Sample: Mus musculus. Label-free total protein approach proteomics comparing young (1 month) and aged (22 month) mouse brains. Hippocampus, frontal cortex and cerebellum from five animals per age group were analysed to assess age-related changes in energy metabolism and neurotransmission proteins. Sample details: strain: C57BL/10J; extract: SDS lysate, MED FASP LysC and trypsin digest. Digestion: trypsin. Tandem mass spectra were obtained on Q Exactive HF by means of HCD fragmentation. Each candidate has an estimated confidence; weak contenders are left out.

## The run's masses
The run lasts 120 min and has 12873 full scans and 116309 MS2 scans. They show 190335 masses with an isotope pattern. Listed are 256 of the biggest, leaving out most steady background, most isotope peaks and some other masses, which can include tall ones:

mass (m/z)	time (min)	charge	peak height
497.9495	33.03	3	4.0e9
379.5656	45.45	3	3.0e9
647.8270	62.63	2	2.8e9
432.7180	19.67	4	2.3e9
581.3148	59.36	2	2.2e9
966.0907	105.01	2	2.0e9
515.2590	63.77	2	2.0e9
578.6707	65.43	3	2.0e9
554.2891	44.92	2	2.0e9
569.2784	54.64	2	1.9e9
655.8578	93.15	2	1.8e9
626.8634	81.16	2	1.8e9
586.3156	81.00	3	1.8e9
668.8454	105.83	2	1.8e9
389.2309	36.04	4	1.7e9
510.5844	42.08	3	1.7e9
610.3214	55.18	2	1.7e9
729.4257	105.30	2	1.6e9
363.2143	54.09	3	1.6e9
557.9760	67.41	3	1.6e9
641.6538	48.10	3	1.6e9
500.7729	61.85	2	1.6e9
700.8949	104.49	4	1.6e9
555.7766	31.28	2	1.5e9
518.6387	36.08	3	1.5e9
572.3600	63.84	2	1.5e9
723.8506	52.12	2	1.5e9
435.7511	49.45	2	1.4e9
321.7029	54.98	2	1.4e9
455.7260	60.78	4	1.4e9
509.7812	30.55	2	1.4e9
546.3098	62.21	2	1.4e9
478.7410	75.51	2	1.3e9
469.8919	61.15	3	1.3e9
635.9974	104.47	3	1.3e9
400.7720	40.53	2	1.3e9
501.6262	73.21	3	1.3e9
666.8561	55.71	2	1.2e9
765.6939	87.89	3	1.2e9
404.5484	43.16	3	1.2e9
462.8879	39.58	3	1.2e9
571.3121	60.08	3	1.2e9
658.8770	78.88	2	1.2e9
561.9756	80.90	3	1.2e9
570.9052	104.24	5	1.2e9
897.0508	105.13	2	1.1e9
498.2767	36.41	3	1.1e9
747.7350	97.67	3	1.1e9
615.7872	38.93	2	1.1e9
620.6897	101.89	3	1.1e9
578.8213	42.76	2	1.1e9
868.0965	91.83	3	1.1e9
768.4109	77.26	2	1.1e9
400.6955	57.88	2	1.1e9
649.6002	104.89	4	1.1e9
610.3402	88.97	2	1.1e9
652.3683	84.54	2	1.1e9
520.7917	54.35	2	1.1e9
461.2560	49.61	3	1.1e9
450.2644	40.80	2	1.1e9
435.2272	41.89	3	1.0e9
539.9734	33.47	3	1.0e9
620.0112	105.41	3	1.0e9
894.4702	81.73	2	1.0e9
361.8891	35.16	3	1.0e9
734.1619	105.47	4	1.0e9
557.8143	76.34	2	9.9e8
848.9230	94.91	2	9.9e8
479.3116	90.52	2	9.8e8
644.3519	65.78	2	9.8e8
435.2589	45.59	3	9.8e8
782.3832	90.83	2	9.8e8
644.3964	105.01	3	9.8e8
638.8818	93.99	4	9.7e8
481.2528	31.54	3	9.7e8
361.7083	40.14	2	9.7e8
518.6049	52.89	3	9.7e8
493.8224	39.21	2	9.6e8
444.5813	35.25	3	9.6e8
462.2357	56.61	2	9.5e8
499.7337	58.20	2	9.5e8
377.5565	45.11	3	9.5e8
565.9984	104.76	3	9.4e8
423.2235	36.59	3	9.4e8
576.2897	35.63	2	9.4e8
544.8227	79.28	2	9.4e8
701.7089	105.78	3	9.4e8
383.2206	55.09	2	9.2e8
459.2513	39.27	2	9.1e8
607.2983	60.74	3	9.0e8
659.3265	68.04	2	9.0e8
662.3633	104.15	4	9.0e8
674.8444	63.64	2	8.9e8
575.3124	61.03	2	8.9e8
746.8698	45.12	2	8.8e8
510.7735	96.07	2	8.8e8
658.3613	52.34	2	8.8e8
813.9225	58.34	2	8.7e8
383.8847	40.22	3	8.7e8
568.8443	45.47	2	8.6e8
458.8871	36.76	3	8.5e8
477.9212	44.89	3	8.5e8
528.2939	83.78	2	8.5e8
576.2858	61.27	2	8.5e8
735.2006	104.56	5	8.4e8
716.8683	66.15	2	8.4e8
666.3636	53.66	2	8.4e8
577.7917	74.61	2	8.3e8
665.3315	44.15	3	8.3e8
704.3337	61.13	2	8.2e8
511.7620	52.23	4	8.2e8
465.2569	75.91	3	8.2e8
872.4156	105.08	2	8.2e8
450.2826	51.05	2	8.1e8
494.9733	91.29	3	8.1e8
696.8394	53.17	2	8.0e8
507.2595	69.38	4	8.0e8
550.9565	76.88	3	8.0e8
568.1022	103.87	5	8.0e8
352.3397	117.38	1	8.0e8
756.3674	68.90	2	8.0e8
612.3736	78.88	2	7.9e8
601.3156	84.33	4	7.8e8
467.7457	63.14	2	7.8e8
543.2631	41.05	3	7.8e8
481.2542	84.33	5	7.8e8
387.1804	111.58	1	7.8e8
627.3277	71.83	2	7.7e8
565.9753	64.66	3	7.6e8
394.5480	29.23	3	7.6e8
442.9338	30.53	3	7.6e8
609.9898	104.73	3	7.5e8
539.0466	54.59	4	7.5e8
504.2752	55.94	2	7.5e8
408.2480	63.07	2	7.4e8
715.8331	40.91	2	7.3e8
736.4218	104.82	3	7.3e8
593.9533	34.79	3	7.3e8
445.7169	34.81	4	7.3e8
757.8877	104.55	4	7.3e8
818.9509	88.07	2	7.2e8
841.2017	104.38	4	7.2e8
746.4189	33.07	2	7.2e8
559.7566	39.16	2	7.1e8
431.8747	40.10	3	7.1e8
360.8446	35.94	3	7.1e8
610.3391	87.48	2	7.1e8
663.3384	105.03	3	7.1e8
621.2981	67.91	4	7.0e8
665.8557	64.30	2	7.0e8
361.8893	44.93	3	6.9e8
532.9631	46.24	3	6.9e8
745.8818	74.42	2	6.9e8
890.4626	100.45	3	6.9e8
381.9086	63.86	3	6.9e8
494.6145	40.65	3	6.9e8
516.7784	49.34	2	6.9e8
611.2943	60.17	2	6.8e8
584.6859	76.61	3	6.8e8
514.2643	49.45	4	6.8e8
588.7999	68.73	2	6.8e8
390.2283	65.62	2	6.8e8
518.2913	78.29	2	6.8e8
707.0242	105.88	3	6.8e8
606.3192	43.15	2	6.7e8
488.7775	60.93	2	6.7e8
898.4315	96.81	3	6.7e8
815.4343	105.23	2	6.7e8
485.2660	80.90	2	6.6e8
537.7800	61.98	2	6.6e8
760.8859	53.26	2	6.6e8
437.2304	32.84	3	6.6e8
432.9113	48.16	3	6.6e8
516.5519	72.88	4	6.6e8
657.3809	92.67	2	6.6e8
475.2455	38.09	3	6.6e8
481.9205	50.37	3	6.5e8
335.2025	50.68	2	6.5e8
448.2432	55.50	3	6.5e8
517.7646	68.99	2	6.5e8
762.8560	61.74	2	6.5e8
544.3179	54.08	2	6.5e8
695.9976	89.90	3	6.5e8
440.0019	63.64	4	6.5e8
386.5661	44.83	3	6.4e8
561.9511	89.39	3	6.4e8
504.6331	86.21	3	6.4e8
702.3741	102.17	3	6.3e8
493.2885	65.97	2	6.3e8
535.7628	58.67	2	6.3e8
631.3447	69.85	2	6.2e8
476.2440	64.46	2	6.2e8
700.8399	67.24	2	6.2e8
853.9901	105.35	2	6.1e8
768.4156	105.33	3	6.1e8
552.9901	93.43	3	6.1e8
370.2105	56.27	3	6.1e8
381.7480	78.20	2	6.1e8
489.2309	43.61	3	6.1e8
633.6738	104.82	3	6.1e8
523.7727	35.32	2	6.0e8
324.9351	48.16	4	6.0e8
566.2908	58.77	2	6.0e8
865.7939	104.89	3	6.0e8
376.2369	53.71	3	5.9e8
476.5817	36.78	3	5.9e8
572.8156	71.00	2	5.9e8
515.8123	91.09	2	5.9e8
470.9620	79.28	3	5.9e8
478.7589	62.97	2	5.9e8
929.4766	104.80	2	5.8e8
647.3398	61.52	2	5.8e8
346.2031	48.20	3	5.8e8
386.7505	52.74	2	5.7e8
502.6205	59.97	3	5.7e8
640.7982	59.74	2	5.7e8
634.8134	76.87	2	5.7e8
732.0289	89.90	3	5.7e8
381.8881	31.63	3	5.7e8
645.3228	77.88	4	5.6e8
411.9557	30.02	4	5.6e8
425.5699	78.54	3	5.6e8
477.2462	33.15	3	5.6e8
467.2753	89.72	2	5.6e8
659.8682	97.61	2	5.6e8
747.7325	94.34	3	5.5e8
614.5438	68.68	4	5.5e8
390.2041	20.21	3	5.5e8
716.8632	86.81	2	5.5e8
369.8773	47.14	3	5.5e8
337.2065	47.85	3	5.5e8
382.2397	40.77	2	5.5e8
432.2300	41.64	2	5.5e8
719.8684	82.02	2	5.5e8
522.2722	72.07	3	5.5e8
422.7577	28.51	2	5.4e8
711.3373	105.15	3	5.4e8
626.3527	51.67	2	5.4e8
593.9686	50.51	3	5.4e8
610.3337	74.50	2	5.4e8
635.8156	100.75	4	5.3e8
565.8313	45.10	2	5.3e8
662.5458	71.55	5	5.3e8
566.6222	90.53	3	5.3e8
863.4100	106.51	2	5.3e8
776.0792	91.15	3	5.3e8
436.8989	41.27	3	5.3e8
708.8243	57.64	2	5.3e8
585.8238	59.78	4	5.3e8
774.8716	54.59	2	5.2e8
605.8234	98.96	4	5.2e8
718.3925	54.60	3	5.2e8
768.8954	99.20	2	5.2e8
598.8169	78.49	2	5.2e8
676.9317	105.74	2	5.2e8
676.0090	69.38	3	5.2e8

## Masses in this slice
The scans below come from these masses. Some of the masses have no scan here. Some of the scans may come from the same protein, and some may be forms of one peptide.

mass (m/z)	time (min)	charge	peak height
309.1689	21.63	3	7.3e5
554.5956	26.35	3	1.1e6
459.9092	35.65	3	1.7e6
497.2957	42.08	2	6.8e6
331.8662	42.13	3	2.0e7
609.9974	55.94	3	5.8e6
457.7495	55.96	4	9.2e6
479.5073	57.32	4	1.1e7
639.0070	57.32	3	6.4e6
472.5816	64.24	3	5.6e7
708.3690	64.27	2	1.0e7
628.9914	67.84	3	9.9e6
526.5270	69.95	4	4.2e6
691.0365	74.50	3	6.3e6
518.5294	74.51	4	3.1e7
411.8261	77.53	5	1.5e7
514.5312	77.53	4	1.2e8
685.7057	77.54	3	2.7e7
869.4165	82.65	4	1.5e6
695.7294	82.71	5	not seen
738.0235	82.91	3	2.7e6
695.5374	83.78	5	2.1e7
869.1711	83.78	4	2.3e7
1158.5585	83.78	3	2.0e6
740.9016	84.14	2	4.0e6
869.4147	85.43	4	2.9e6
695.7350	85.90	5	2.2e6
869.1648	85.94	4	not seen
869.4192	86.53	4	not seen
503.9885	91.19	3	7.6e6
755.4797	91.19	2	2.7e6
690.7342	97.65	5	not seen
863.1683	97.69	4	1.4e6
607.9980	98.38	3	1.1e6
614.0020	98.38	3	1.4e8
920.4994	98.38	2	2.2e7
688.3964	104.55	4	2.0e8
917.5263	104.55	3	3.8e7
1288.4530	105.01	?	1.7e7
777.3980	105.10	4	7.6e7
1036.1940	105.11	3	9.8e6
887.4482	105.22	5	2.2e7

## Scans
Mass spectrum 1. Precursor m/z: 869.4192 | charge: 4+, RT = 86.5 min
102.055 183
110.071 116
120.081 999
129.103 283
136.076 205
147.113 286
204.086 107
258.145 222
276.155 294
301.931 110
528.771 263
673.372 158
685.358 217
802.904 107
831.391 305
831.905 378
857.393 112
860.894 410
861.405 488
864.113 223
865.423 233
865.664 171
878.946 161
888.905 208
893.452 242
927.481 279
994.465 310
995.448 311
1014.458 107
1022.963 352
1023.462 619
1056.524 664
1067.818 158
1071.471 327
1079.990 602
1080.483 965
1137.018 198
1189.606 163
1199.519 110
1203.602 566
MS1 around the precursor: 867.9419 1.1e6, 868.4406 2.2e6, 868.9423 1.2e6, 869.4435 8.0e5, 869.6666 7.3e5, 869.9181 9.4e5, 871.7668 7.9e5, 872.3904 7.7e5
Possible peptides:
1. TNRLAELEEFINGPNN[+0.9840]AHIQQVGDRCYDEK (prob. 80%)
2. TNRLAELEEFINGPN[+0.9840]NAHIQQVGDRCYDEK (prob. 5%)
Positional isomers that this scan does not fully resolve.
Fragments explained for the leading candidate: 102.055: imm(E) | 110.071: imm(H) | 120.081: imm(F) | 129.103: y1-18 | 136.076: imm(Y) | 147.113: y1 | 258.145: y2-18 | 276.155: y2 | 528.771: b9^2 | 685.358: b6 | 831.391: y14^2 | 888.905: y15^2 | 927.481: b8 | 994.465: y17^2 | 1014.458: y18-17^2 | 1022.963: y18^2 | 1023.462: y18^2+i | 1056.524: b9 | 1071.471: y19-17^2 | 1079.990: y19^2 | 1080.483: y19^2+i | 1203.602: b10

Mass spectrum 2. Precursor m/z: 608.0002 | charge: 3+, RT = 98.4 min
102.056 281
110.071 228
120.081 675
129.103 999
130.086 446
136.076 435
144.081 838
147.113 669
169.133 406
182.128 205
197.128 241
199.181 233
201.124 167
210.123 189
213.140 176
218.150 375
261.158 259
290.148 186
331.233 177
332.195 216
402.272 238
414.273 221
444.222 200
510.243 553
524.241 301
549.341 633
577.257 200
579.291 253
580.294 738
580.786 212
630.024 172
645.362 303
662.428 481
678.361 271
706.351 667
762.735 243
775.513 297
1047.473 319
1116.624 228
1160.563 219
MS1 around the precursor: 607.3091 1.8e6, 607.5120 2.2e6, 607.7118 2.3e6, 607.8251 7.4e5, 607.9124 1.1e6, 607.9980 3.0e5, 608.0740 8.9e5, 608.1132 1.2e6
Possible peptides:
1. ARESYVET[-18.0106]ELIFALAK (prob. 45%)
2. ARESYVE[-18.0106]TELIFALAK (prob. 25%)
3. ARESYVETE[-18.0106]LIFALAK (prob. 25%)
Positional isomers that this scan does not fully resolve.
Fragments explained for the leading candidate: 102.056: imm(E) | 120.081: imm(F) | 129.103: y1-18 | 130.086: y1-17 | 136.076: imm(Y) | 147.113: y1 | 201.124: y2-17 | 218.150: y2 | 261.158: int IF | 331.233: y3 | 332.195: int IFA | 402.272: y4 | 444.222: b4 | 524.241: b9^2 | 549.341: y5 | 580.786: b10^2 | 662.428: y6 | 678.361: a6 | 706.351: b6 | 775.513: y7 | 1047.473: b9 | 1116.624: y10 | 1160.563: b10

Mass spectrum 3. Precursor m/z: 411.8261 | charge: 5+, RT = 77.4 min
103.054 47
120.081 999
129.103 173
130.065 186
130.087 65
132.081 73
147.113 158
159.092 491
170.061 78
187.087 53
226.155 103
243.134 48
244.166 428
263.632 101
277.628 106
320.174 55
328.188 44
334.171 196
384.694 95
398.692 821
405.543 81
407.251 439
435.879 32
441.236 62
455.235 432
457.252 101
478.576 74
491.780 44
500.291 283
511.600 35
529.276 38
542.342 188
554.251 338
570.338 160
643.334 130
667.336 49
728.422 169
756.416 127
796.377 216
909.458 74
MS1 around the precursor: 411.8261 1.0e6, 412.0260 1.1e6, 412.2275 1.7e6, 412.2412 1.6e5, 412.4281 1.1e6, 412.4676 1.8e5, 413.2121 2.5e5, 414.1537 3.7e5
Possible peptides:
1. MREHLELFWSRVNIPK (prob. 99%)
Peaks accounted for: 120.081: imm(F) | 129.103: y1-18 | 130.087: y1-17 | 147.113: y1 | 159.092: imm(W) | 226.155: y2-18 | 243.134: int LE | 244.166: y2 | 277.628: b4^2 | 334.171: b5^2 | 398.692: b6^2 | 407.251: y7^2 | 455.235: b7^2 | 457.252: int SRVN | 491.780: y8-17^2 | 500.291: y8^2 | 554.251: b4 | 667.336: b5 | 796.377: b6 | 909.458: b7

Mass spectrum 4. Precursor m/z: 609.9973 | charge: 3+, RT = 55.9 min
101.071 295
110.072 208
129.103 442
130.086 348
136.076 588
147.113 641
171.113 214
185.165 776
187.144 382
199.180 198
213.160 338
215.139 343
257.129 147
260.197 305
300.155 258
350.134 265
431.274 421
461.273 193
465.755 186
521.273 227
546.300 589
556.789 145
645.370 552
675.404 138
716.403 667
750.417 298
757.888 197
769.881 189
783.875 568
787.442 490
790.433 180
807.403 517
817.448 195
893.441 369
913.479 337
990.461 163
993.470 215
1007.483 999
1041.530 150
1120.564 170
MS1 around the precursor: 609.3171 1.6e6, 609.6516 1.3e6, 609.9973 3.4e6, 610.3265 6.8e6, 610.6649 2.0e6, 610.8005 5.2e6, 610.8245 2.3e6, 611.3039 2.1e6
Possible peptides:
1. TLVHLGEYQAAVDGARK (prob. 99%)
Peaks accounted for: 101.071: imm(Q) | 110.072: imm(H) | 129.103: y1-18 | 130.086: y1-17 | 136.076: imm(Y) | 147.113: y1 | 171.113: int LG | 185.165: int LV-28 | 187.144: a2 | 213.160: int LV | 215.139: b2 | 300.155: int LGE | 350.134: int GEY | 431.274: y4 | 521.273: b9^2 | 546.300: y5 | 556.789: b10^2 | 645.370: y6 | 716.403: y7 | 750.417: b7 | 757.888: y14^2 | 787.442: y8 | 913.479: b8 | 1041.530: b9

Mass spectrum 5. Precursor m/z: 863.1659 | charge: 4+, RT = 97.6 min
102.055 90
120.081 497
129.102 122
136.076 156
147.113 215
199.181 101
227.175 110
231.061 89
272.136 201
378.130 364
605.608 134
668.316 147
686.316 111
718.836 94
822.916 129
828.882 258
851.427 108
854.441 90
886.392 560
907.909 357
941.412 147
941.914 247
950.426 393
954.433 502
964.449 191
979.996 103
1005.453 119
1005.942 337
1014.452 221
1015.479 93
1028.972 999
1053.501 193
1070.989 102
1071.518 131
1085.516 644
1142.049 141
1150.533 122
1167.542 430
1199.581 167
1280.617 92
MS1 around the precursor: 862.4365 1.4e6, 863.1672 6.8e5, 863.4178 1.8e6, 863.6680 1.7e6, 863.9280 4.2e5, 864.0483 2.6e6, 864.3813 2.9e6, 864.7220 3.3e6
Possible peptides:
1. RDPHLACVAYERGQCDLELINVCNENSLFK (prob. 90%)
Peaks accounted for: 102.055: imm(E) | 120.081: imm(F) | 129.102: y1-18 | 136.076: imm(Y) | 147.113: y1 | 199.181: int LI-28 | 227.175: int LI | 272.136: b2 | 605.608: b16^3 | 686.316: b18^3 | 851.427: y7 | 907.909: b16^2 | 954.433: y8 | 964.449: b17^2 | 1028.972: b18^2 | 1053.501: y9 | 1085.516: b19^2 | 1142.049: b20^2 | 1150.533: y10-17 | 1167.542: y10

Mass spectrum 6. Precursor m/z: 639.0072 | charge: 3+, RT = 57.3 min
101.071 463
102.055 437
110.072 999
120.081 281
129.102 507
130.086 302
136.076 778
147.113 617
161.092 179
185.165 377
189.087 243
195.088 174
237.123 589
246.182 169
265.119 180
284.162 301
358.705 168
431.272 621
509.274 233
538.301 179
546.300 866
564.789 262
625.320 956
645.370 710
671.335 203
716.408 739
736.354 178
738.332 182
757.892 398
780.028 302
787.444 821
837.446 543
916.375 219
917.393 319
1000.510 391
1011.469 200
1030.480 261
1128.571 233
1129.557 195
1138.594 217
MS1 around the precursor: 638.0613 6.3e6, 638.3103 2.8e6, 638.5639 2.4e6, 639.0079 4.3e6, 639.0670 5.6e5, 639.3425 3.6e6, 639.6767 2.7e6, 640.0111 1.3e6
Against scan 4, this peptide measures about 87.03 Da heavier. Recurring here: that scan's y1, y4, y5, y6, y7, y8 and y14^2. Moved by the same mass, divided by the ion's charge: that scan's b7 to 837.446 (b8 here), b8 to 1000.510 (b9 here), b9 to 1128.571 (b10 here), b9^2 to 564.789 (b10^2 here).
Possible peptides:
1. STLVHLGEYQAAVDGARK (prob. 99%)
Peaks accounted for: 101.071: imm(Q) | 102.055: imm(E) | 110.072: imm(H) | 129.102: y1-18 | 130.086: y1-17 | 136.076: imm(Y) | 147.113: y1 | 161.092: a2 | 189.087: b2 | 284.162: b3-18 | 358.705: y7^2 | 431.272: y4 | 538.301: b5 | 546.300: y5 | 564.789: b10^2 | 645.370: y6 | 716.408: y7 | 757.892: y14^2 | 787.444: y8 | 837.446: b8 | 1000.510: b9 | 1128.571: b10

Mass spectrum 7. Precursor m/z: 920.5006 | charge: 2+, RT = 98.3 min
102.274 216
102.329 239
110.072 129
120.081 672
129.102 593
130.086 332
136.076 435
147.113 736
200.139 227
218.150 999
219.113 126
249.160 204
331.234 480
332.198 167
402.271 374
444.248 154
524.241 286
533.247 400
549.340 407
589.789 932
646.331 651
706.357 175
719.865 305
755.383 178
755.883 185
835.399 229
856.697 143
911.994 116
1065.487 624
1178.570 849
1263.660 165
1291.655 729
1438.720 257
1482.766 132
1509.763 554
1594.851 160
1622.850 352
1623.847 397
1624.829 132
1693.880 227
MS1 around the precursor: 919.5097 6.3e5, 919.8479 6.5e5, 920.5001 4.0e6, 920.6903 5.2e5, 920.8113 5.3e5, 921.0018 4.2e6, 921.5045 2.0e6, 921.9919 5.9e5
Possible peptides:
1. ARESYVETELIFALAK (prob. 99%)
Peaks accounted for: 120.081: imm(F) | 129.102: y1-18 | 130.086: y1-17 | 136.076: imm(Y) | 147.113: y1 | 200.139: y2-18 | 218.150: y2 | 219.113: int FA | 331.234: y3 | 332.198: int IFA | 402.271: y4 | 524.241: b9-18^2 | 533.247: b9^2 | 549.340: y5 | 589.789: b10^2 | 646.331: b11^2 | 706.357: b6 | 719.865: b12^2 | 755.383: b13^2 | 755.883: b13^2+i | 835.399: b7 | 1065.487: b9 | 1178.570: b10 | 1263.660: a11 | 1291.655: b11 | 1438.720: b12 | 1509.763: b13 | 1594.851: y14-18 | 1622.850: b14 | 1623.847: b14+i | 1693.880: b15

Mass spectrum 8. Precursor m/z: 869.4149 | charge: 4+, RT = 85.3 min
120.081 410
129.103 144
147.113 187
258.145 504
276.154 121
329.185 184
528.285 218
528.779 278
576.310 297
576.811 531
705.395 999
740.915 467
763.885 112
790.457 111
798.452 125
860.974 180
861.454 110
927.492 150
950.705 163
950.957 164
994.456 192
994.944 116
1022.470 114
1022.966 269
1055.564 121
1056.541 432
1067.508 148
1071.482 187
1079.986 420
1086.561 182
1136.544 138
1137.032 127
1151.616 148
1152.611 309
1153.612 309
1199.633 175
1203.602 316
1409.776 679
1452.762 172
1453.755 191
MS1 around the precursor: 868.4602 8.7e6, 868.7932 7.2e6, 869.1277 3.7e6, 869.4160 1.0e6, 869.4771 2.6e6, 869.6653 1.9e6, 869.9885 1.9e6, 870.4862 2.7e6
Possible peptides:
1. TNRLAELEEFINGPNN[+0.9840]AHIQQVGDRCYDEK (prob. 35%)
2. TNRLAELEEFINGPN[+0.9840]NAHIQQVGDRCYDEK (prob. 25%)
3. TNRLAELEEFIN[+0.9840]GPNNAHIQQVGDRCYDEK (prob. 15%)
Positional isomers that this scan does not fully resolve.
Fragments explained for the leading candidate: 120.081: imm(F) | 129.103: y1-18 | 147.113: y1 | 258.145: y2-18 | 276.154: y2 | 528.779: b9^2 | 798.452: b7 | 927.492: b8 | 994.456: y17^2 | 1022.966: y18^2 | 1056.541: b9 | 1071.482: y19-17^2 | 1079.986: y19^2 | 1136.544: y20^2 | 1203.602: b10

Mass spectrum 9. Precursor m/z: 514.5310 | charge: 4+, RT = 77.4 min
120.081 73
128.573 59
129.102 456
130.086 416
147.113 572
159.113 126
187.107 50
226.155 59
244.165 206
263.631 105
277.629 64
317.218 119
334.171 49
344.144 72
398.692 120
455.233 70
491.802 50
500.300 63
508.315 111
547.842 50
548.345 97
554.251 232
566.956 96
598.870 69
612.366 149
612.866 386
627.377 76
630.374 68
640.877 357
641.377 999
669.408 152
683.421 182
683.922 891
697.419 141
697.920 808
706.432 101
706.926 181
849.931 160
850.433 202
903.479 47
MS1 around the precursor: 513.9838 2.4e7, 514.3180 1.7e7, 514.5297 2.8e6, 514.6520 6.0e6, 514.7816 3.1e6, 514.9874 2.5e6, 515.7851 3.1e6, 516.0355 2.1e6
Same neutral mass as scan 3, at another charge and at about the same time. Recurring here: that scan's b4, b4^2, b5^2, b6^2, b7^2, y1 and y2.
Possible peptides:
1. MREHLELFWSRVNIPK (prob. 99%)
Peaks accounted for: 120.081: imm(F) | 129.102: y1-18 | 130.086: y1-17 | 147.113: y1 | 226.155: y2-18 | 244.165: y2 | 277.629: b4^2 | 334.171: b5^2 | 398.692: b6^2 | 455.233: b7^2 | 554.251: b4 | 566.956: b13^3 | 849.931: b13^2 | 850.433: b13^2+i

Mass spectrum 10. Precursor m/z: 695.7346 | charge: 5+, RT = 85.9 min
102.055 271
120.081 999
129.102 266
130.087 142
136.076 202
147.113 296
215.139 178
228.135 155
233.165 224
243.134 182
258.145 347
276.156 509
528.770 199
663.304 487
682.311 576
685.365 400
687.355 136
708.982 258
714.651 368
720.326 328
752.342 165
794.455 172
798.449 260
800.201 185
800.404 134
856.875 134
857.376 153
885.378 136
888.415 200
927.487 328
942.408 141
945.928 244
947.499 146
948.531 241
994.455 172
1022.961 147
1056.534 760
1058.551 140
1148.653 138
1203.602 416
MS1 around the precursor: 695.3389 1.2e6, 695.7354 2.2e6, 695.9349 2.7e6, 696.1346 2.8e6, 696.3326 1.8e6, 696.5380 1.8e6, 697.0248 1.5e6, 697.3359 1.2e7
Possible peptides:
1. TNRLAELEEFINGPN[+0.9840]NAHIQQVGDRCYDEK (prob. 75%)
2. TNRLAELEEFINGPNN[+0.9840]AHIQQVGDRCYDEK (prob. 10%)
Positional isomers that this scan does not fully resolve.
Fragments explained for the leading candidate: 102.055: imm(E) | 120.081: imm(F) | 129.102: y1-18 | 130.087: y1-17 | 136.076: imm(Y) | 147.113: y1 | 215.139: int EL-28 | 228.135: int IN | 243.134: int EL | 258.145: y2-18 | 276.156: y2 | 528.770: b9^2 | 663.304: y17^3 | 682.311: y18^3 | 685.365: b6 | 720.326: y19^3 | 798.449: b7 | 888.415: y15^2 | 927.487: b8 | 945.928: y16^2 | 994.455: y17^2 | 1022.961: y18^2 | 1056.534: b9 | 1203.602: b10

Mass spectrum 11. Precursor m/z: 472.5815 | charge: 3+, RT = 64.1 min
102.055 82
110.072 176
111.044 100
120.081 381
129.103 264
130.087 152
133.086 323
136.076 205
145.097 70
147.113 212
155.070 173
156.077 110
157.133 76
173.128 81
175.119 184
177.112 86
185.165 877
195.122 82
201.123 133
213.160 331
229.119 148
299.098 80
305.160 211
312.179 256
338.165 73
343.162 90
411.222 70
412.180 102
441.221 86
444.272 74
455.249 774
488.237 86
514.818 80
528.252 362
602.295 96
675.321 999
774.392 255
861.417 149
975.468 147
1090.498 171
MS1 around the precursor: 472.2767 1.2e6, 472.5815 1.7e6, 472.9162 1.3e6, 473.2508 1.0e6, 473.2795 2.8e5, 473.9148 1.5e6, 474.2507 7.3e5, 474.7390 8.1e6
Possible peptides:
1. IVLDNSVFSEHR (prob. 99%)
Peaks accounted for: 102.055: imm(E) | 110.072: imm(H) | 120.081: imm(F) | 175.119: y1 | 185.165: a2 | 201.123: int LD-28 | 213.160: b2 | 229.119: int LD | 312.179: y2 | 338.165: y5^2 | 343.162: int LDN | 441.221: y3 | 488.237: y8^2 | 528.252: y4 | 602.295: y10^2 | 675.321: y5 | 774.392: y6 | 861.417: y7 | 975.468: y8 | 1090.498: y9

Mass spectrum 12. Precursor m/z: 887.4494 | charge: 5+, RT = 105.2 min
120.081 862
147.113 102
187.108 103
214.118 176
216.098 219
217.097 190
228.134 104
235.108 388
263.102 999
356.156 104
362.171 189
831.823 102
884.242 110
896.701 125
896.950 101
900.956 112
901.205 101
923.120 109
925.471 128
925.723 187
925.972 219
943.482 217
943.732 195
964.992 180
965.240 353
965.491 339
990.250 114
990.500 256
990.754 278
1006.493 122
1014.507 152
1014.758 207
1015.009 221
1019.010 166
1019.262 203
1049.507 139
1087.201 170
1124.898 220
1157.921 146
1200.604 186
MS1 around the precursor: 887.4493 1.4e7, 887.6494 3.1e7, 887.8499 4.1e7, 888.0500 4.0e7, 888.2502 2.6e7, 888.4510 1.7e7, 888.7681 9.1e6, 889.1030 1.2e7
Possible peptides:
1. FDVNTSAVQVLIEHIGNLDRAYEFAERCNEPAVWSQLAK (prob. 90%)
Peaks accounted for: 120.081: imm(F) | 147.113: y1 | 214.118: int VN | 216.098: int NT | 228.134: int VQ | 235.108: a2 | 263.102: b2 | 362.171: b3 | 923.120: y24^3 | 1006.493: y26^3 | 1049.507: y27^3 | 1087.201: y28^3 | 1124.898: y29^3 | 1157.921: y30^3 | 1200.604: y31^3

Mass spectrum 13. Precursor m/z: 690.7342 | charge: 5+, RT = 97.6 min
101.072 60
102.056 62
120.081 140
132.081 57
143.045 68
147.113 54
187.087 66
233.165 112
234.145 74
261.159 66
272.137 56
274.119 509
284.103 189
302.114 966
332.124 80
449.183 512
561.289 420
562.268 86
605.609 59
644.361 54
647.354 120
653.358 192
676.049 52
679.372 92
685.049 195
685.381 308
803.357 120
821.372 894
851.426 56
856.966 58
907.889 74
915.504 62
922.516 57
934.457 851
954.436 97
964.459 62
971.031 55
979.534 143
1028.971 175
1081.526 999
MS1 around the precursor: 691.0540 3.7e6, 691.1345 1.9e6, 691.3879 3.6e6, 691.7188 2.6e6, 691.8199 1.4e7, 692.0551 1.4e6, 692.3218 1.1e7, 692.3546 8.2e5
The same neutral mass as scan 5, at another charge and at about the same time. Recurring here: that scan's b2, b16^3, b18^2, y1, y7 and y8.
Possible peptides:
1. RDPHLACVAYERGQCDLELINVCNENSLFK (prob. 60%)
Peaks accounted for: 101.072: imm(Q) | 102.056: imm(E) | 120.081: imm(F) | 147.113: y1 | 272.137: b2 | 605.609: b16^3 | 851.426: y7 | 954.436: y8 | 1028.971: b18^2

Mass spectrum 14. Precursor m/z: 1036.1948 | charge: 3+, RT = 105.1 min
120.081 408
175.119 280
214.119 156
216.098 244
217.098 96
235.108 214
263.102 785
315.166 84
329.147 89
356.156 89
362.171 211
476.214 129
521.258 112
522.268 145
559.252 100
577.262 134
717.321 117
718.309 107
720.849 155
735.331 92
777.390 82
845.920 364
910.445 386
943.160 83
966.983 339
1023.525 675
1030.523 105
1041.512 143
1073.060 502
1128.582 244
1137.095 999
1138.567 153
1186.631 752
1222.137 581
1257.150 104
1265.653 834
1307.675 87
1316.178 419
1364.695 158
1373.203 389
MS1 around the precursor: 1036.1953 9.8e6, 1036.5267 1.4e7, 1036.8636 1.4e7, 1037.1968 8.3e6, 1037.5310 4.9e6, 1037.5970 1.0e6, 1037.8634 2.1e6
Possible peptides:
1. FDVNTSAVQVLIEHIGNLDRAYEFAER (prob. 98%)
Peaks accounted for: 120.081: imm(F) | 175.119: y1 | 214.119: int VN | 216.098: int NT | 235.108: a2 | 263.102: b2 | 315.166: int VNT | 329.147: int DVN | 362.171: b3 | 476.214: b4 | 521.258: y8^2 | 522.268: y4 | 559.252: b5-18 | 577.262: b5 | 717.321: b7-18 | 718.309: b7-17 | 720.849: y12^2 | 735.331: b7 | 845.920: y14^2 | 910.445: y15^2 | 966.983: y16^2 | 1023.525: y17^2 | 1030.523: p-17^3 | 1041.512: y8 | 1073.060: y18^2 | 1128.582: y19-17^2 | 1137.095: y19^2 | 1186.631: y20^2 | 1222.137: y21^2 | 1257.150: y22-17^2 | 1265.653: y22^2 | 1307.675: y23-17^2 | 1316.178: y23^2 | 1364.695: y24-17^2 | 1373.203: y24^2

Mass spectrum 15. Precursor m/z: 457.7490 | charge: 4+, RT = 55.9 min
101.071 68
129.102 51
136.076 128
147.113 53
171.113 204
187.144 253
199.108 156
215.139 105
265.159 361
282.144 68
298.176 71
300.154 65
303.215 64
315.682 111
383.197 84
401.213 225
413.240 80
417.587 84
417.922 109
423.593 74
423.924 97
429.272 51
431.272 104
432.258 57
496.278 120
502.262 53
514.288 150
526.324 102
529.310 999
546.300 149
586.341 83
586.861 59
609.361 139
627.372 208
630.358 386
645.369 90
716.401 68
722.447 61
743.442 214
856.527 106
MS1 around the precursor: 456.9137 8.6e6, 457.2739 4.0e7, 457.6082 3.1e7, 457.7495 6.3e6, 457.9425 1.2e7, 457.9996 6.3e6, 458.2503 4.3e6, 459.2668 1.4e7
The same neutral mass as scan 4, in a different charge state and at about the same time. Recurring here: that scan's b2, y1, y4, y5, y6 and y7.
Possible peptides:
1. TLVHLGEYQAAVDGARK (prob. 90%)
Peaks accounted for: 101.071: imm(Q) | 129.102: y1-18 | 136.076: imm(Y) | 147.113: y1 | 187.144: a2 | 215.139: b2 | 303.215: y2 | 431.272: y4 | 546.300: y5 | 645.369: y6 | 716.401: y7

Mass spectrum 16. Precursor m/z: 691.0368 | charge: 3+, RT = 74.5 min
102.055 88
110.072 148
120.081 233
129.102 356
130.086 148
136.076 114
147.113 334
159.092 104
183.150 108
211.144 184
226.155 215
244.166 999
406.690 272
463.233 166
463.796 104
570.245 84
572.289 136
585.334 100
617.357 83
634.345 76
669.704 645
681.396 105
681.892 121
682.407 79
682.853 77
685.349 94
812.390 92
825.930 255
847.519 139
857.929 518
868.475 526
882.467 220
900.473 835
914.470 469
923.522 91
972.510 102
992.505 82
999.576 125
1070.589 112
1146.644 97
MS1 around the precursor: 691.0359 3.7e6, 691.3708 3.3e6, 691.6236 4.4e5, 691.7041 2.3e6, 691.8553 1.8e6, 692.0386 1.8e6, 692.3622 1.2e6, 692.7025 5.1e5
Against scan 9, the neutral mass is about 15.99 Da heavier. The peaks in common include scan 9's y1 and y2. Moved by the same mass, divided by the ion's charge: that scan's b4 to 570.245, b6^2 to 406.690, b7^2 to 463.233, b13^2 to 857.929.
Possible peptides:
1. M[+15.9949]REHLELFWSRVNIPK (prob. 90%)
Peaks accounted for: 102.055: imm(E) | 110.072: imm(H) | 120.081: imm(F) | 129.102: y1-18 | 130.086: y1-17 | 147.113: y1 | 159.092: imm(W) | 183.150: int IP-28 | 211.144: int IP | 226.155: y2-18 | 244.166: y2 | 406.690: b6^2 | 463.233: b7^2 | 570.245: b4 | 669.704: p-64^3 | 857.929: b13^2 | 914.470: b14^2 | 999.576: y8 | 1146.644: y9

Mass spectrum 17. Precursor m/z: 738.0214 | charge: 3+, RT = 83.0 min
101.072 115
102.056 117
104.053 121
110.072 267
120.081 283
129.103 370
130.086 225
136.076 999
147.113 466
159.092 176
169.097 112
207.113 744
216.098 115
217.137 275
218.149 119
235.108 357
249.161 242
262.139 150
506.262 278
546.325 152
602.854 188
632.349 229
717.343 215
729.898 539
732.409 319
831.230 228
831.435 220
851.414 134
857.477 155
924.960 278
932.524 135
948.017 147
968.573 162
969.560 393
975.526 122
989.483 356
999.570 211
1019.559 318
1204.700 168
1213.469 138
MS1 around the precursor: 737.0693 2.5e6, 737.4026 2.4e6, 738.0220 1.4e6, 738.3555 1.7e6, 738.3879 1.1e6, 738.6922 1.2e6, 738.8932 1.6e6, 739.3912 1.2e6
Possible peptides:
1. AYEFAERCNEPAVWSQLAK (prob. 90%)
Peaks accounted for: 101.072: imm(Q) | 102.056: imm(E) | 120.081: imm(F) | 129.103: y1-18 | 130.086: y1-17 | 136.076: imm(Y) | 147.113: y1 | 159.092: imm(W) | 169.097: int PA | 207.113: a2 | 216.098: int SQ | 218.149: y2 | 235.108: b2 | 546.325: y5 | 732.409: y6 | 851.414: y15^2 | 924.960: y16^2 | 989.483: y17^2 | 999.570: y9

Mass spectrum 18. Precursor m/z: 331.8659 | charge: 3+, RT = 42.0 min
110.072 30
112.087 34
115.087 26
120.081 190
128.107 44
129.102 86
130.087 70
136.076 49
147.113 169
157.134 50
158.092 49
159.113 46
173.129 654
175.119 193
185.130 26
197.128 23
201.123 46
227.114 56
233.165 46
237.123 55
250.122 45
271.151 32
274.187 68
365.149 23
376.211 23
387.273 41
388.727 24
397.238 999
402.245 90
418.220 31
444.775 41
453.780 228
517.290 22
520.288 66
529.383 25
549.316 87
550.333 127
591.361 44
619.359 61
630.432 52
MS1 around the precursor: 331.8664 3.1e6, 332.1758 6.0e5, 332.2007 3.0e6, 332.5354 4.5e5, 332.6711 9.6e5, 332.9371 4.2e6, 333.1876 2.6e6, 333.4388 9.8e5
Possible peptides:
1. SLSRYLVR (prob. 99%)
Peaks accounted for: 112.087: imm(R-17) | 136.076: imm(Y) | 158.092: y1-17 | 173.129: a2 | 175.119: y1 | 201.123: b2 | 274.187: y2 | 387.273: y3 | 388.727: y6-17^2 | 397.238: y6^2 | 444.775: y7-18^2 | 453.780: y7^2 | 520.288: int LSRY | 550.333: y4

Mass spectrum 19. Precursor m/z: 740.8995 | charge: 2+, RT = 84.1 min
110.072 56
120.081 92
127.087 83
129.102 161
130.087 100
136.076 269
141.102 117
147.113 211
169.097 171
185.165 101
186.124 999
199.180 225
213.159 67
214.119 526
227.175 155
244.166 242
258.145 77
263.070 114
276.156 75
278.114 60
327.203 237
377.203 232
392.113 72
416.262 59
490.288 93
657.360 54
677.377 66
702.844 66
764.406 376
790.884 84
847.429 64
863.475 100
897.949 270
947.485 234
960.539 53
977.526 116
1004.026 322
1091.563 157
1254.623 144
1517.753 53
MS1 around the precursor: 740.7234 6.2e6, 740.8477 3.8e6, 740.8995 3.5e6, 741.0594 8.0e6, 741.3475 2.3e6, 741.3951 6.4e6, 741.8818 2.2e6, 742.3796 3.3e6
Possible peptides:
1. LLYNNVSNFGRLA (prob. 99%)
Peaks accounted for: 120.081: imm(F) | 136.076: imm(Y) | 199.180: a2 | 227.175: b2 | 416.262: y4 | 677.377: y6 | 764.406: y7 | 863.475: y8 | 977.526: y9 | 1091.563: y10 | 1254.623: y11

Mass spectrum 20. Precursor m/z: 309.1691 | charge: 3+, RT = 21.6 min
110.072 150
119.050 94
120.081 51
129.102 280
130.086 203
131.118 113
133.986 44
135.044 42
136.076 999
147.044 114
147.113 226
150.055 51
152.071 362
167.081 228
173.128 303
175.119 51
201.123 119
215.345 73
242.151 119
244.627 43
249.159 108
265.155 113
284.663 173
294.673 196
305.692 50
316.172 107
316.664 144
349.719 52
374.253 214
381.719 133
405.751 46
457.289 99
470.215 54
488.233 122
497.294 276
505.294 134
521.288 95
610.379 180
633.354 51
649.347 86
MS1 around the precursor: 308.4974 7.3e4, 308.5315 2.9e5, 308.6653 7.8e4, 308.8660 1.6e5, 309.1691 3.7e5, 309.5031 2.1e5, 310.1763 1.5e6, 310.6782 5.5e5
Possible peptides:
1. YLQM[+15.9949]ARK (prob. 99%)
Peaks accounted for: 129.102: y1-18 | 130.086: y1-17 | 136.076: imm(Y) | 147.113: y1 | 249.159: a2 | 316.664: y5-17^2 | 349.719: y6-64^2 | 374.253: y3 | 381.719: y6^2 | 457.289: y4-64 | 521.288: y4 | 649.347: y5

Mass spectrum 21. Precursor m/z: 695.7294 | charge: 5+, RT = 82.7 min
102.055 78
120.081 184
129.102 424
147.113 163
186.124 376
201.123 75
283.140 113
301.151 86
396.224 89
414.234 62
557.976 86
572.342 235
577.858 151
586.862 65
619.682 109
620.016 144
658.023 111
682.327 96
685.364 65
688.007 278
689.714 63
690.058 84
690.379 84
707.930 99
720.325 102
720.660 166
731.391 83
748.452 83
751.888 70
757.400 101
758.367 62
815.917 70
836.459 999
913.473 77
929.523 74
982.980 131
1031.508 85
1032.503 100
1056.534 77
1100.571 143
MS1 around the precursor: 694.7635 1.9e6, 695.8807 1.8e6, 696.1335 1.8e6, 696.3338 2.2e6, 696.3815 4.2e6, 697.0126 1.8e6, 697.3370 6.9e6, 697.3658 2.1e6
Possible peptides:
1. TNRLAELEEFIN[+0.9840]GPNNAHIQQVGDRCYDEK (prob. 35%)
2. TNRLAELEEFINGPNN[+0.9840]AHIQQVGDRCYDEK (prob. 5%)
3. TNRLAELEEFINGPN[+0.9840]NAHIQQVGDRCYDEK (prob. 5%)
Positional isomers that this scan does not fully resolve.
Fragments explained for the leading candidate: 102.055: imm(E) | 120.081: imm(F) | 129.102: y1-18 | 147.113: y1 | 685.364: b6 | 720.325: y19^3 | 720.660: y19^3+i | 1056.534: b9

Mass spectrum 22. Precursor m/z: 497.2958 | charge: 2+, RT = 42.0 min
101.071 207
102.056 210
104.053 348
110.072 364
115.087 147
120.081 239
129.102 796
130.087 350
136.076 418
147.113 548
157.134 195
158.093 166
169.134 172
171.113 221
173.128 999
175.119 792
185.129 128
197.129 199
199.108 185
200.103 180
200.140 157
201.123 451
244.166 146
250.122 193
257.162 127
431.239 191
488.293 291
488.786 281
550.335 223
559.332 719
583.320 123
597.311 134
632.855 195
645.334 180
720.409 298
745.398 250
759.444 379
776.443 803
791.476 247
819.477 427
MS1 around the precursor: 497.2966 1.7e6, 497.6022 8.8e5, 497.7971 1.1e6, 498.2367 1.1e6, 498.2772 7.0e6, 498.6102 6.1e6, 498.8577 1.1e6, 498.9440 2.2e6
The same neutral mass as scan 18, in a different charge state and at about the same time. Shared peaks include scan 18's b2, y1 and y4.
Possible peptides:
1. SLSRYLVR (prob. 95%)
Peaks accounted for: 136.076: imm(Y) | 158.093: y1-17 | 173.128: a2 | 175.119: y1 | 201.123: b2 | 257.162: y2-17 | 488.293: p-18^2 | 488.786: p-17^2 | 550.335: y4 | 720.409: b6 | 776.443: y6-17 | 791.476: a7 | 819.477: b7

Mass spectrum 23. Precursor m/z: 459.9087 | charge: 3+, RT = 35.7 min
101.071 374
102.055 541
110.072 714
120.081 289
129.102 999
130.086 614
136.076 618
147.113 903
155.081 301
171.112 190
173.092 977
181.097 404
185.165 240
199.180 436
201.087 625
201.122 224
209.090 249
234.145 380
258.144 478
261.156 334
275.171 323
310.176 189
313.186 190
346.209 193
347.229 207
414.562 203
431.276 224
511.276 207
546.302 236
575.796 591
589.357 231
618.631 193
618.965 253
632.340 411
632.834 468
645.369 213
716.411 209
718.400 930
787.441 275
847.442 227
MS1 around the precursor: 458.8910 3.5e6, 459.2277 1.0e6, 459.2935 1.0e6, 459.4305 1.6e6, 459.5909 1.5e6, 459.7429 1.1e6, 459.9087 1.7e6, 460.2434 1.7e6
Relative to scan 15, this peptide measures about 450.26 Da lighter. The peaks in common include scan 15's y1, y4, y5, y6 and y7.
Possible peptides:
1. LGEYQAAVDGARK (prob. 99%)
Peaks accounted for: 101.071: imm(Q) | 102.055: imm(E) | 129.102: y1-18 | 130.086: y1-17 | 136.076: imm(Y) | 147.113: y1 | 171.112: b2 | 431.276: y4 | 546.302: y5 | 645.369: y6 | 716.411: y7 | 787.441: y8

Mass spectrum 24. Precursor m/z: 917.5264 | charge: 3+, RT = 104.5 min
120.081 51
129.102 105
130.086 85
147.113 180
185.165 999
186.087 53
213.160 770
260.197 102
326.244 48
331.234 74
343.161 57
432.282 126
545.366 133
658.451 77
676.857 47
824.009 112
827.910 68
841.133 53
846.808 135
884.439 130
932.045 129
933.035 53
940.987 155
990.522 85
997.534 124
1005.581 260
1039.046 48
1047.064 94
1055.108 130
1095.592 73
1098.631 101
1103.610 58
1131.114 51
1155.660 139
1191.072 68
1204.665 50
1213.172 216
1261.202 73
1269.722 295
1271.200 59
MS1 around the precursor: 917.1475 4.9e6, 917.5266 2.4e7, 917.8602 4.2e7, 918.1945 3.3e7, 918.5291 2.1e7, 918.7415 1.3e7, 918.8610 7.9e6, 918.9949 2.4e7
Compared with scan 11, this peptide measures about 1334.83 Da heavier. Shared peaks include that scan's b2. Moved by the same mass, divided by the ion's charge: that scan's y5^2 to 1005.581 (y17^2 here), y8^2 to 1155.660 (y20^2 here).
Possible peptides:
1. IVLDNSVFSEHRNLQNLLILTAIK (prob. 99%)
Peaks accounted for: 120.081: imm(F) | 129.102: y1-18 | 130.086: y1-17 | 147.113: y1 | 185.165: a2 | 213.160: b2 | 260.197: y2 | 326.244: b3 | 331.234: y3 | 343.161: int LDN | 432.282: y4 | 545.366: y5 | 658.451: y6 | 824.009: y14^2 | 846.808: y22^3 | 932.045: y16^2 | 990.522: b17^2 | 1005.581: y17^2 | 1047.064: b18^2 | 1055.108: y18^2 | 1098.631: y19^2 | 1103.610: b19^2 | 1155.660: y20^2 | 1213.172: y21^2 | 1261.202: y22-17^2

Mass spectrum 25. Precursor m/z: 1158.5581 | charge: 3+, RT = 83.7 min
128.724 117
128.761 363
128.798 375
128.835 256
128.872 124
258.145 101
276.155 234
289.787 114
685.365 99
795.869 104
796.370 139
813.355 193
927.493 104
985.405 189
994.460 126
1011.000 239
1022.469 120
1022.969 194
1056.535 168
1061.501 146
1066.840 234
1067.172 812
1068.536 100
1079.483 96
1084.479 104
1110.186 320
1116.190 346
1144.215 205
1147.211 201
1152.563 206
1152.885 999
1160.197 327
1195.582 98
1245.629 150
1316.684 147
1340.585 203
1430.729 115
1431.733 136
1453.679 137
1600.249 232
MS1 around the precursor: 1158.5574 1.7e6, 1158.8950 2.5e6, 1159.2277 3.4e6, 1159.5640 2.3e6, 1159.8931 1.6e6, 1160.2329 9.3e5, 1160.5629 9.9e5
Possible peptides:
1. TNRLAELEEFINGPNNAHIQQVGDRCYDEK (prob. 90%)
Peaks accounted for: 258.145: y2-18 | 276.155: y2 | 685.365: b6 | 795.869: y13^2 | 796.370: y13^2+i | 813.355: y6 | 927.493: b8 | 985.405: y8 | 1011.000: b18^2 | 1022.469: y18^2 | 1022.969: y18^2+i | 1056.535: b9 | 1079.483: y19^2 | 1084.479: y9 | 1152.563: p-18^3 | 1152.885: p-17^3 | 1195.582: b21^2 | 1316.684: b11 | 1340.585: y11 | 1430.729: b12 | 1431.733: b12+i | 1453.679: y12

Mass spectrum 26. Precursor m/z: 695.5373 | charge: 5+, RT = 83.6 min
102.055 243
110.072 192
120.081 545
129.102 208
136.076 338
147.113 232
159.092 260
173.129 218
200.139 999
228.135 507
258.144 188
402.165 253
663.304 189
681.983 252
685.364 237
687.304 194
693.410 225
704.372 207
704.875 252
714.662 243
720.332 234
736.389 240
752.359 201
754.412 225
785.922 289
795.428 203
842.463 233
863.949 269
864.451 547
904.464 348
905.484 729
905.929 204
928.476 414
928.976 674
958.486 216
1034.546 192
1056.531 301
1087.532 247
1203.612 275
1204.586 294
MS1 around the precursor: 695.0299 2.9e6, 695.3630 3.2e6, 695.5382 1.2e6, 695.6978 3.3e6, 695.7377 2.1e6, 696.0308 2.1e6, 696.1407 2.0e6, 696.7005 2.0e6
Possible peptides:
1. TNRLAELEEFINGPNNAHIQQVGDRCYDEK (prob. 60%)
Peaks accounted for: 102.055: imm(E) | 110.072: imm(H) | 120.081: imm(F) | 129.102: y1-18 | 136.076: imm(Y) | 147.113: y1 | 258.144: y2-18 | 681.983: y18^3 | 685.364: b6 | 1056.531: b9 | 1203.612: b10

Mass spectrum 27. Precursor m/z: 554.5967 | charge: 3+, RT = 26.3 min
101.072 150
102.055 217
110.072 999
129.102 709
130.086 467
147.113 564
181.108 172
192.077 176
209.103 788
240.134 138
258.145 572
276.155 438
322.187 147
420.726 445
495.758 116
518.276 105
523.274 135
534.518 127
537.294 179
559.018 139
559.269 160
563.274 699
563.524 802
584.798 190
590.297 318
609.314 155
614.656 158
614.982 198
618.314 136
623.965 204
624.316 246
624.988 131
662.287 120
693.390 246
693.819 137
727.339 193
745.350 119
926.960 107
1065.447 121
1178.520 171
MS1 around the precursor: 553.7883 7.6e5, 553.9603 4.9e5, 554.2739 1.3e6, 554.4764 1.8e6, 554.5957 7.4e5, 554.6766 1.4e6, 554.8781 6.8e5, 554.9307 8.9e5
Possible peptides:
1. AHIQQVGDRCYDEK (prob. 85%)
Peaks accounted for: 101.072: imm(Q) | 102.055: imm(E) | 110.072: imm(H) | 129.102: y1-18 | 130.086: y1-17 | 147.113: y1 | 181.108: a2 | 209.103: b2 | 258.145: y2-18 | 276.155: y2 | 322.187: b3 | 662.287: y11-17^2 | 693.819: b12^2 | 727.339: y12^2

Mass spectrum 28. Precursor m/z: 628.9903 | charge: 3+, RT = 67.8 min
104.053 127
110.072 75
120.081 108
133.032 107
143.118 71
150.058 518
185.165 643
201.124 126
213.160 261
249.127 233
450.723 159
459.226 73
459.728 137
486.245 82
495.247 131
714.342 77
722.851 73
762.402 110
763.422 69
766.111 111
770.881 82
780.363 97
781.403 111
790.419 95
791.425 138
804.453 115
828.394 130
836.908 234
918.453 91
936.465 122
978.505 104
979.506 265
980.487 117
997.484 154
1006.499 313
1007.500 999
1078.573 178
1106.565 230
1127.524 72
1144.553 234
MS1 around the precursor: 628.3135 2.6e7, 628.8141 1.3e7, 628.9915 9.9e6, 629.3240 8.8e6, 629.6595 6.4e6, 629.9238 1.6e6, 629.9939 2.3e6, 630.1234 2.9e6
Relative to scan 11, the neutral mass is about 469.23 Da heavier. Recurring here: that scan's b2. Shifted by that mass, divided by the ion's charge: scan 11's y2 to 781.403 (y6 here), y4 to 997.484 (y8 here), y5 to 1144.553 (y9 here), y8^2 to 722.851 (y12^2 here), y10^2 to 836.908 (y14^2 here).
Possible peptides:
1. IVLDNSVFSEHRNLQN (prob. 90%)
Peaks accounted for: 110.072: imm(H) | 120.081: imm(F) | 185.165: a2 | 213.160: b2 | 714.342: y12-17^2 | 722.851: y12^2 | 780.363: y13^2 | 781.403: y6 | 828.394: y14-17^2 | 836.908: y14^2 | 997.484: y8 | 1127.524: y9-17 | 1144.553: y9

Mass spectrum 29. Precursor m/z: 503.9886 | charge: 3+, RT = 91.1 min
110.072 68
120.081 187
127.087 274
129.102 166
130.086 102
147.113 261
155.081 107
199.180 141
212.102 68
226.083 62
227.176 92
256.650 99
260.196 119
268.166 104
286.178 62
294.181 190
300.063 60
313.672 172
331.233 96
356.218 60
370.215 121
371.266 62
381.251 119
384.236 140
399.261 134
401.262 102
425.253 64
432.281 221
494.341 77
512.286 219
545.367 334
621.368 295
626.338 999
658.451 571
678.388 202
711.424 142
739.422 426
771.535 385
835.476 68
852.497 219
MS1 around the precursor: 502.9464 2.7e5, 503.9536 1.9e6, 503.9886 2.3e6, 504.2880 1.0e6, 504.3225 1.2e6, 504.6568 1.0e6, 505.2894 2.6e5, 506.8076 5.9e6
Relative to scan 24, the neutral mass is about 1240.61 Da lighter. Shared peaks include that scan's y1, y2, y3, y4, y5 and y6. Shifted by that mass, divided by the ion's charge: that scan's b17^2 to 370.215 (b6^2 here).
Possible peptides:
1. RNLQNLLILTAIK (prob. 99%)
Peaks accounted for: 129.102: y1-18 | 130.086: y1-17 | 147.113: y1 | 199.180: int LL-28 | 227.176: int LL | 256.650: b4^2 | 260.196: y2 | 268.166: int LTA-18 | 286.178: int LTA | 313.672: b5^2 | 331.233: y3 | 370.215: b6^2 | 384.236: b3 | 399.261: int ILTA | 432.281: y4 | 545.367: y5 | 626.338: b5 | 658.451: y6 | 711.424: a6 | 739.422: b6 | 771.535: y7 | 835.476: b7-17

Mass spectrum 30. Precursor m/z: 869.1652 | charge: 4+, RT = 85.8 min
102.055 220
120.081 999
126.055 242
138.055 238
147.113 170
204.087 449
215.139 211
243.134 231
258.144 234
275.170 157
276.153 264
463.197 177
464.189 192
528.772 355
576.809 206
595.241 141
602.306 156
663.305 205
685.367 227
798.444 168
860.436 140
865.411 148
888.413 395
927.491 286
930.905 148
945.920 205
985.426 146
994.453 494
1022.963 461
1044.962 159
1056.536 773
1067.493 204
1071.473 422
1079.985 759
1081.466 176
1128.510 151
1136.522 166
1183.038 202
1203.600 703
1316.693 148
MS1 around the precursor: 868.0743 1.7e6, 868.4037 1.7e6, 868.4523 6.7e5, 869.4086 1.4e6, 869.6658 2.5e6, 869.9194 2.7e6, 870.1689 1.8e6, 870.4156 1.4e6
The same neutral mass as scan 25, at another charge, but 2 min later. The peaks in common include scan 25's b6, b8, b9, b11 and y2.
Possible peptides:
1. TNRLAELEEFINGPNNAHIQQVGDRCYDEK (prob. 90%)
Peaks accounted for: 102.055: imm(E) | 120.081: imm(F) | 147.113: y1 | 215.139: int EL-28 | 243.134: int EL | 258.144: y2-18 | 276.153: y2 | 528.772: b9^2 | 602.306: b10^2 | 685.367: b6 | 798.444: b7 | 888.413: y15^2 | 927.491: b8 | 1056.536: b9 | 1203.600: b10 | 1316.693: b11

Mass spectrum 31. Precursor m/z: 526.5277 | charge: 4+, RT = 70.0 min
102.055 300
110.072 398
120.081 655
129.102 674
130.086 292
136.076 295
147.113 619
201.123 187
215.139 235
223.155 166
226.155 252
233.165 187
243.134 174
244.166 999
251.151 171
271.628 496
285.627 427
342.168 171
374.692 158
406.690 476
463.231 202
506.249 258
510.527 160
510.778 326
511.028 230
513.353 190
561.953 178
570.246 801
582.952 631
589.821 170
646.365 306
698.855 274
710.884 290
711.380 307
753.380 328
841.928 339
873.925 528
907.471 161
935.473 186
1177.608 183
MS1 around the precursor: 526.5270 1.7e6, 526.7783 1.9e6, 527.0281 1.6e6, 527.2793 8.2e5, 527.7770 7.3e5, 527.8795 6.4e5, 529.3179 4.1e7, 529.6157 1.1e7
Possible peptides:
1. M[+15.9949]REHLELFW[+31.9898]SRVNIPK (prob. 30%)
2. MREH[+15.9949]LELFW[+31.9898]SRVNIPK (prob. 5%)
Positional isomers that this scan does not fully resolve.
Fragments explained for the leading candidate: 102.055: imm(E) | 110.072: imm(H) | 120.081: imm(F) | 129.102: y1-18 | 130.086: y1-17 | 147.113: y1 | 215.139: int LE-28 | 223.155: int HL-28 | 226.155: y2-18 | 243.134: int LE | 244.166: y2 | 251.151: int HL | 285.627: b4^2 | 342.168: b5^2 | 406.690: b6^2 | 463.231: b7^2 | 506.249: b4-64 | 510.527: p-64^4 | 510.778: p-64^4+i | 511.028: p-64^4+2i | 570.246: b4 | 582.952: b13^3 | 589.821: y9^2 | 646.365: y10^2 | 710.884: y11^2 | 711.380: y11^2+i | 873.925: b13^2

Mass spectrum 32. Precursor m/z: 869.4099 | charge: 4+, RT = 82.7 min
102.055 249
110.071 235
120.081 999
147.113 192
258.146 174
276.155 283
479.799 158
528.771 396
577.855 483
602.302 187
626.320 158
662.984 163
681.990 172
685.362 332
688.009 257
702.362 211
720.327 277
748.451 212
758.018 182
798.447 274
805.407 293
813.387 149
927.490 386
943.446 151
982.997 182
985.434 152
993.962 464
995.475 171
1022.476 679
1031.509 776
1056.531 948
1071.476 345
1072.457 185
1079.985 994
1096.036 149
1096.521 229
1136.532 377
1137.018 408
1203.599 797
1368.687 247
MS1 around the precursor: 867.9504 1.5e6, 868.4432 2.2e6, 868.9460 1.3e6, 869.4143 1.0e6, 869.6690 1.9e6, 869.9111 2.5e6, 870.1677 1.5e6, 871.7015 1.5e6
Compared with scan 25, this peptide measures about 0.96 Da heavier. Shared peaks include that scan's b6, b8, b9, y2 and y18^2. Moved by the same mass, divided by the ion's charge: that scan's y19^2 to 1079.985.
Possible peptides:
1. TNRLAELEEFIN[+0.9840]GPNNAHIQQVGDRCYDEK (prob. 85%)
Peaks accounted for: 102.055: imm(E) | 110.071: imm(H) | 120.081: imm(F) | 147.113: y1 | 258.146: y2-18 | 276.155: y2 | 528.771: b9^2 | 602.302: b10^2 | 662.984: y17^3 | 681.990: y18^3 | 685.362: b6 | 720.327: y19^3 | 758.018: y20^3 | 798.447: b7 | 927.490: b8 | 985.434: y17-17^2 | 993.962: y17^2 | 1022.476: y18^2 | 1056.531: b9 | 1071.476: y19-17^2 | 1079.985: y19^2 | 1136.532: y20^2 | 1203.599: b10

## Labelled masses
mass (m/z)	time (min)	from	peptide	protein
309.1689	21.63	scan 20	YLQM[+15.9949]ARK	Cltc
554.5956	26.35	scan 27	AHIQQVGDRCYDEK	Cltc
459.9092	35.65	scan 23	LGEYQAAVDGARK	Cltc
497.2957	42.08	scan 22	SLSRYLVR	Cltc
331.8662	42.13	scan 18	SLSRYLVR	Cltc
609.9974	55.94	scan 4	TLVHLGEYQAAVDGARK	Cltc
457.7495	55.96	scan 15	TLVHLGEYQAAVDGARK	Cltc
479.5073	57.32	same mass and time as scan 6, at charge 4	STLVHLGEYQAAVDGARK	Cltc
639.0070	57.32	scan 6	STLVHLGEYQAAVDGARK	Cltc
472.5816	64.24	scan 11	IVLDNSVFSEHR	Cltc
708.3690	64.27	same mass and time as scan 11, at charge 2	IVLDNSVFSEHR	Cltc
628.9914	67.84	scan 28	IVLDNSVFSEHRNLQN	Cltc
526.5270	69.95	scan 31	M[+15.9949]REHLELFW[+31.9898]SRVNIPK (only a guess)	Cltc, if the peptide is right
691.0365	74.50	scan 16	M[+15.9949]REHLELFWSRVNIPK	Cltc
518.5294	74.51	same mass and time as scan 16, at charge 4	M[+15.9949]REHLELFWSRVNIPK	Cltc
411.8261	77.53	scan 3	MREHLELFWSRVNIPK	Cltc
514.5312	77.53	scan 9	MREHLELFWSRVNIPK	Cltc
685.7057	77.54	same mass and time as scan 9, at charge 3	MREHLELFWSRVNIPK	Cltc
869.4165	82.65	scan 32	TNRLAELEEFIN[+0.9840]GPNNAHIQQVGDRCYDEK	Cltc
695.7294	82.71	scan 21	TNRLAELEEFIN[+0.9840]GPNNAHIQQVGDRCYDEK (only a guess)	Cltc, if the peptide is right
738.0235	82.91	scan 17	AYEFAERCNEPAVWSQLAK	Cltc
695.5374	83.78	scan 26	TNRLAELEEFINGPNNAHIQQVGDRCYDEK (uncertain)	Cltc, if the peptide is right
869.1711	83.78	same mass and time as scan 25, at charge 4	TNRLAELEEFINGPNNAHIQQVGDRCYDEK	Cltc
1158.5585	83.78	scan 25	TNRLAELEEFINGPNNAHIQQVGDRCYDEK	Cltc
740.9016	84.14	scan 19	LLYNNVSNFGRLA	Cltc
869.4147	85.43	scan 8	TNRLAELEEFINGPNN[+0.9840]AHIQQVGDRCYDEK (only a guess)	Cltc, if the peptide is right
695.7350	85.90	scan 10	TNRLAELEEFINGPN[+0.9840]NAHIQQVGDRCYDEK (site uncertain)	Cltc
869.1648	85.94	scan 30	TNRLAELEEFINGPNNAHIQQVGDRCYDEK	Cltc
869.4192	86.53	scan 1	TNRLAELEEFINGPNN[+0.9840]AHIQQVGDRCYDEK (site uncertain)	Cltc
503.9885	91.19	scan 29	RNLQNLLILTAIK	Cltc
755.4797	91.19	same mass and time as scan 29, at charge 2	RNLQNLLILTAIK	Cltc
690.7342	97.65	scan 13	RDPHLACVAYERGQCDLELINVCNENSLFK (uncertain)	Cltc, if the peptide is right
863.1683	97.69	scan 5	RDPHLACVAYERGQCDLELINVCNENSLFK	Cltc
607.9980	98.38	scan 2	ARESYVET[-18.0106]ELIFALAK (site uncertain)	Cltc
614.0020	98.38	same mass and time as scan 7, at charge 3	ARESYVETELIFALAK	Cltc
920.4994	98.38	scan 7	ARESYVETELIFALAK	Cltc
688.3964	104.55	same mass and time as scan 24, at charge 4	IVLDNSVFSEHRNLQNLLILTAIK	Cltc
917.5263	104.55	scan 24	IVLDNSVFSEHRNLQNLLILTAIK	Cltc
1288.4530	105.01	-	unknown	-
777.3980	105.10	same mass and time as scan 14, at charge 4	FDVNTSAVQVLIEHIGNLDRAYEFAER	Cltc
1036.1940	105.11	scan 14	FDVNTSAVQVLIEHIGNLDRAYEFAER	Cltc
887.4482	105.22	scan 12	FDVNTSAVQVLIEHIGNLDRAYEFAERCNEPAVWSQLAK	Cltc

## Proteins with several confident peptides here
- Scans 1, 2, 3, 4, 5, 6, 7, 9, 10, 11, 12, 14, 15, 16, 17, 18, 19, 20, 22, 23, 24, 25, 27, 28, 29, 30 and 32: 18 peptides of Clathrin heavy chain 1 (Cltc, Q68FD5). These scans cover residues 912-949, 1011-1034, 1075-1113, 1156-1162, 1164-1209, 1216-1246 and 1332-1347 of its 1675 residues. Scans 8, 13, 21, 26 and 31 may belong here too.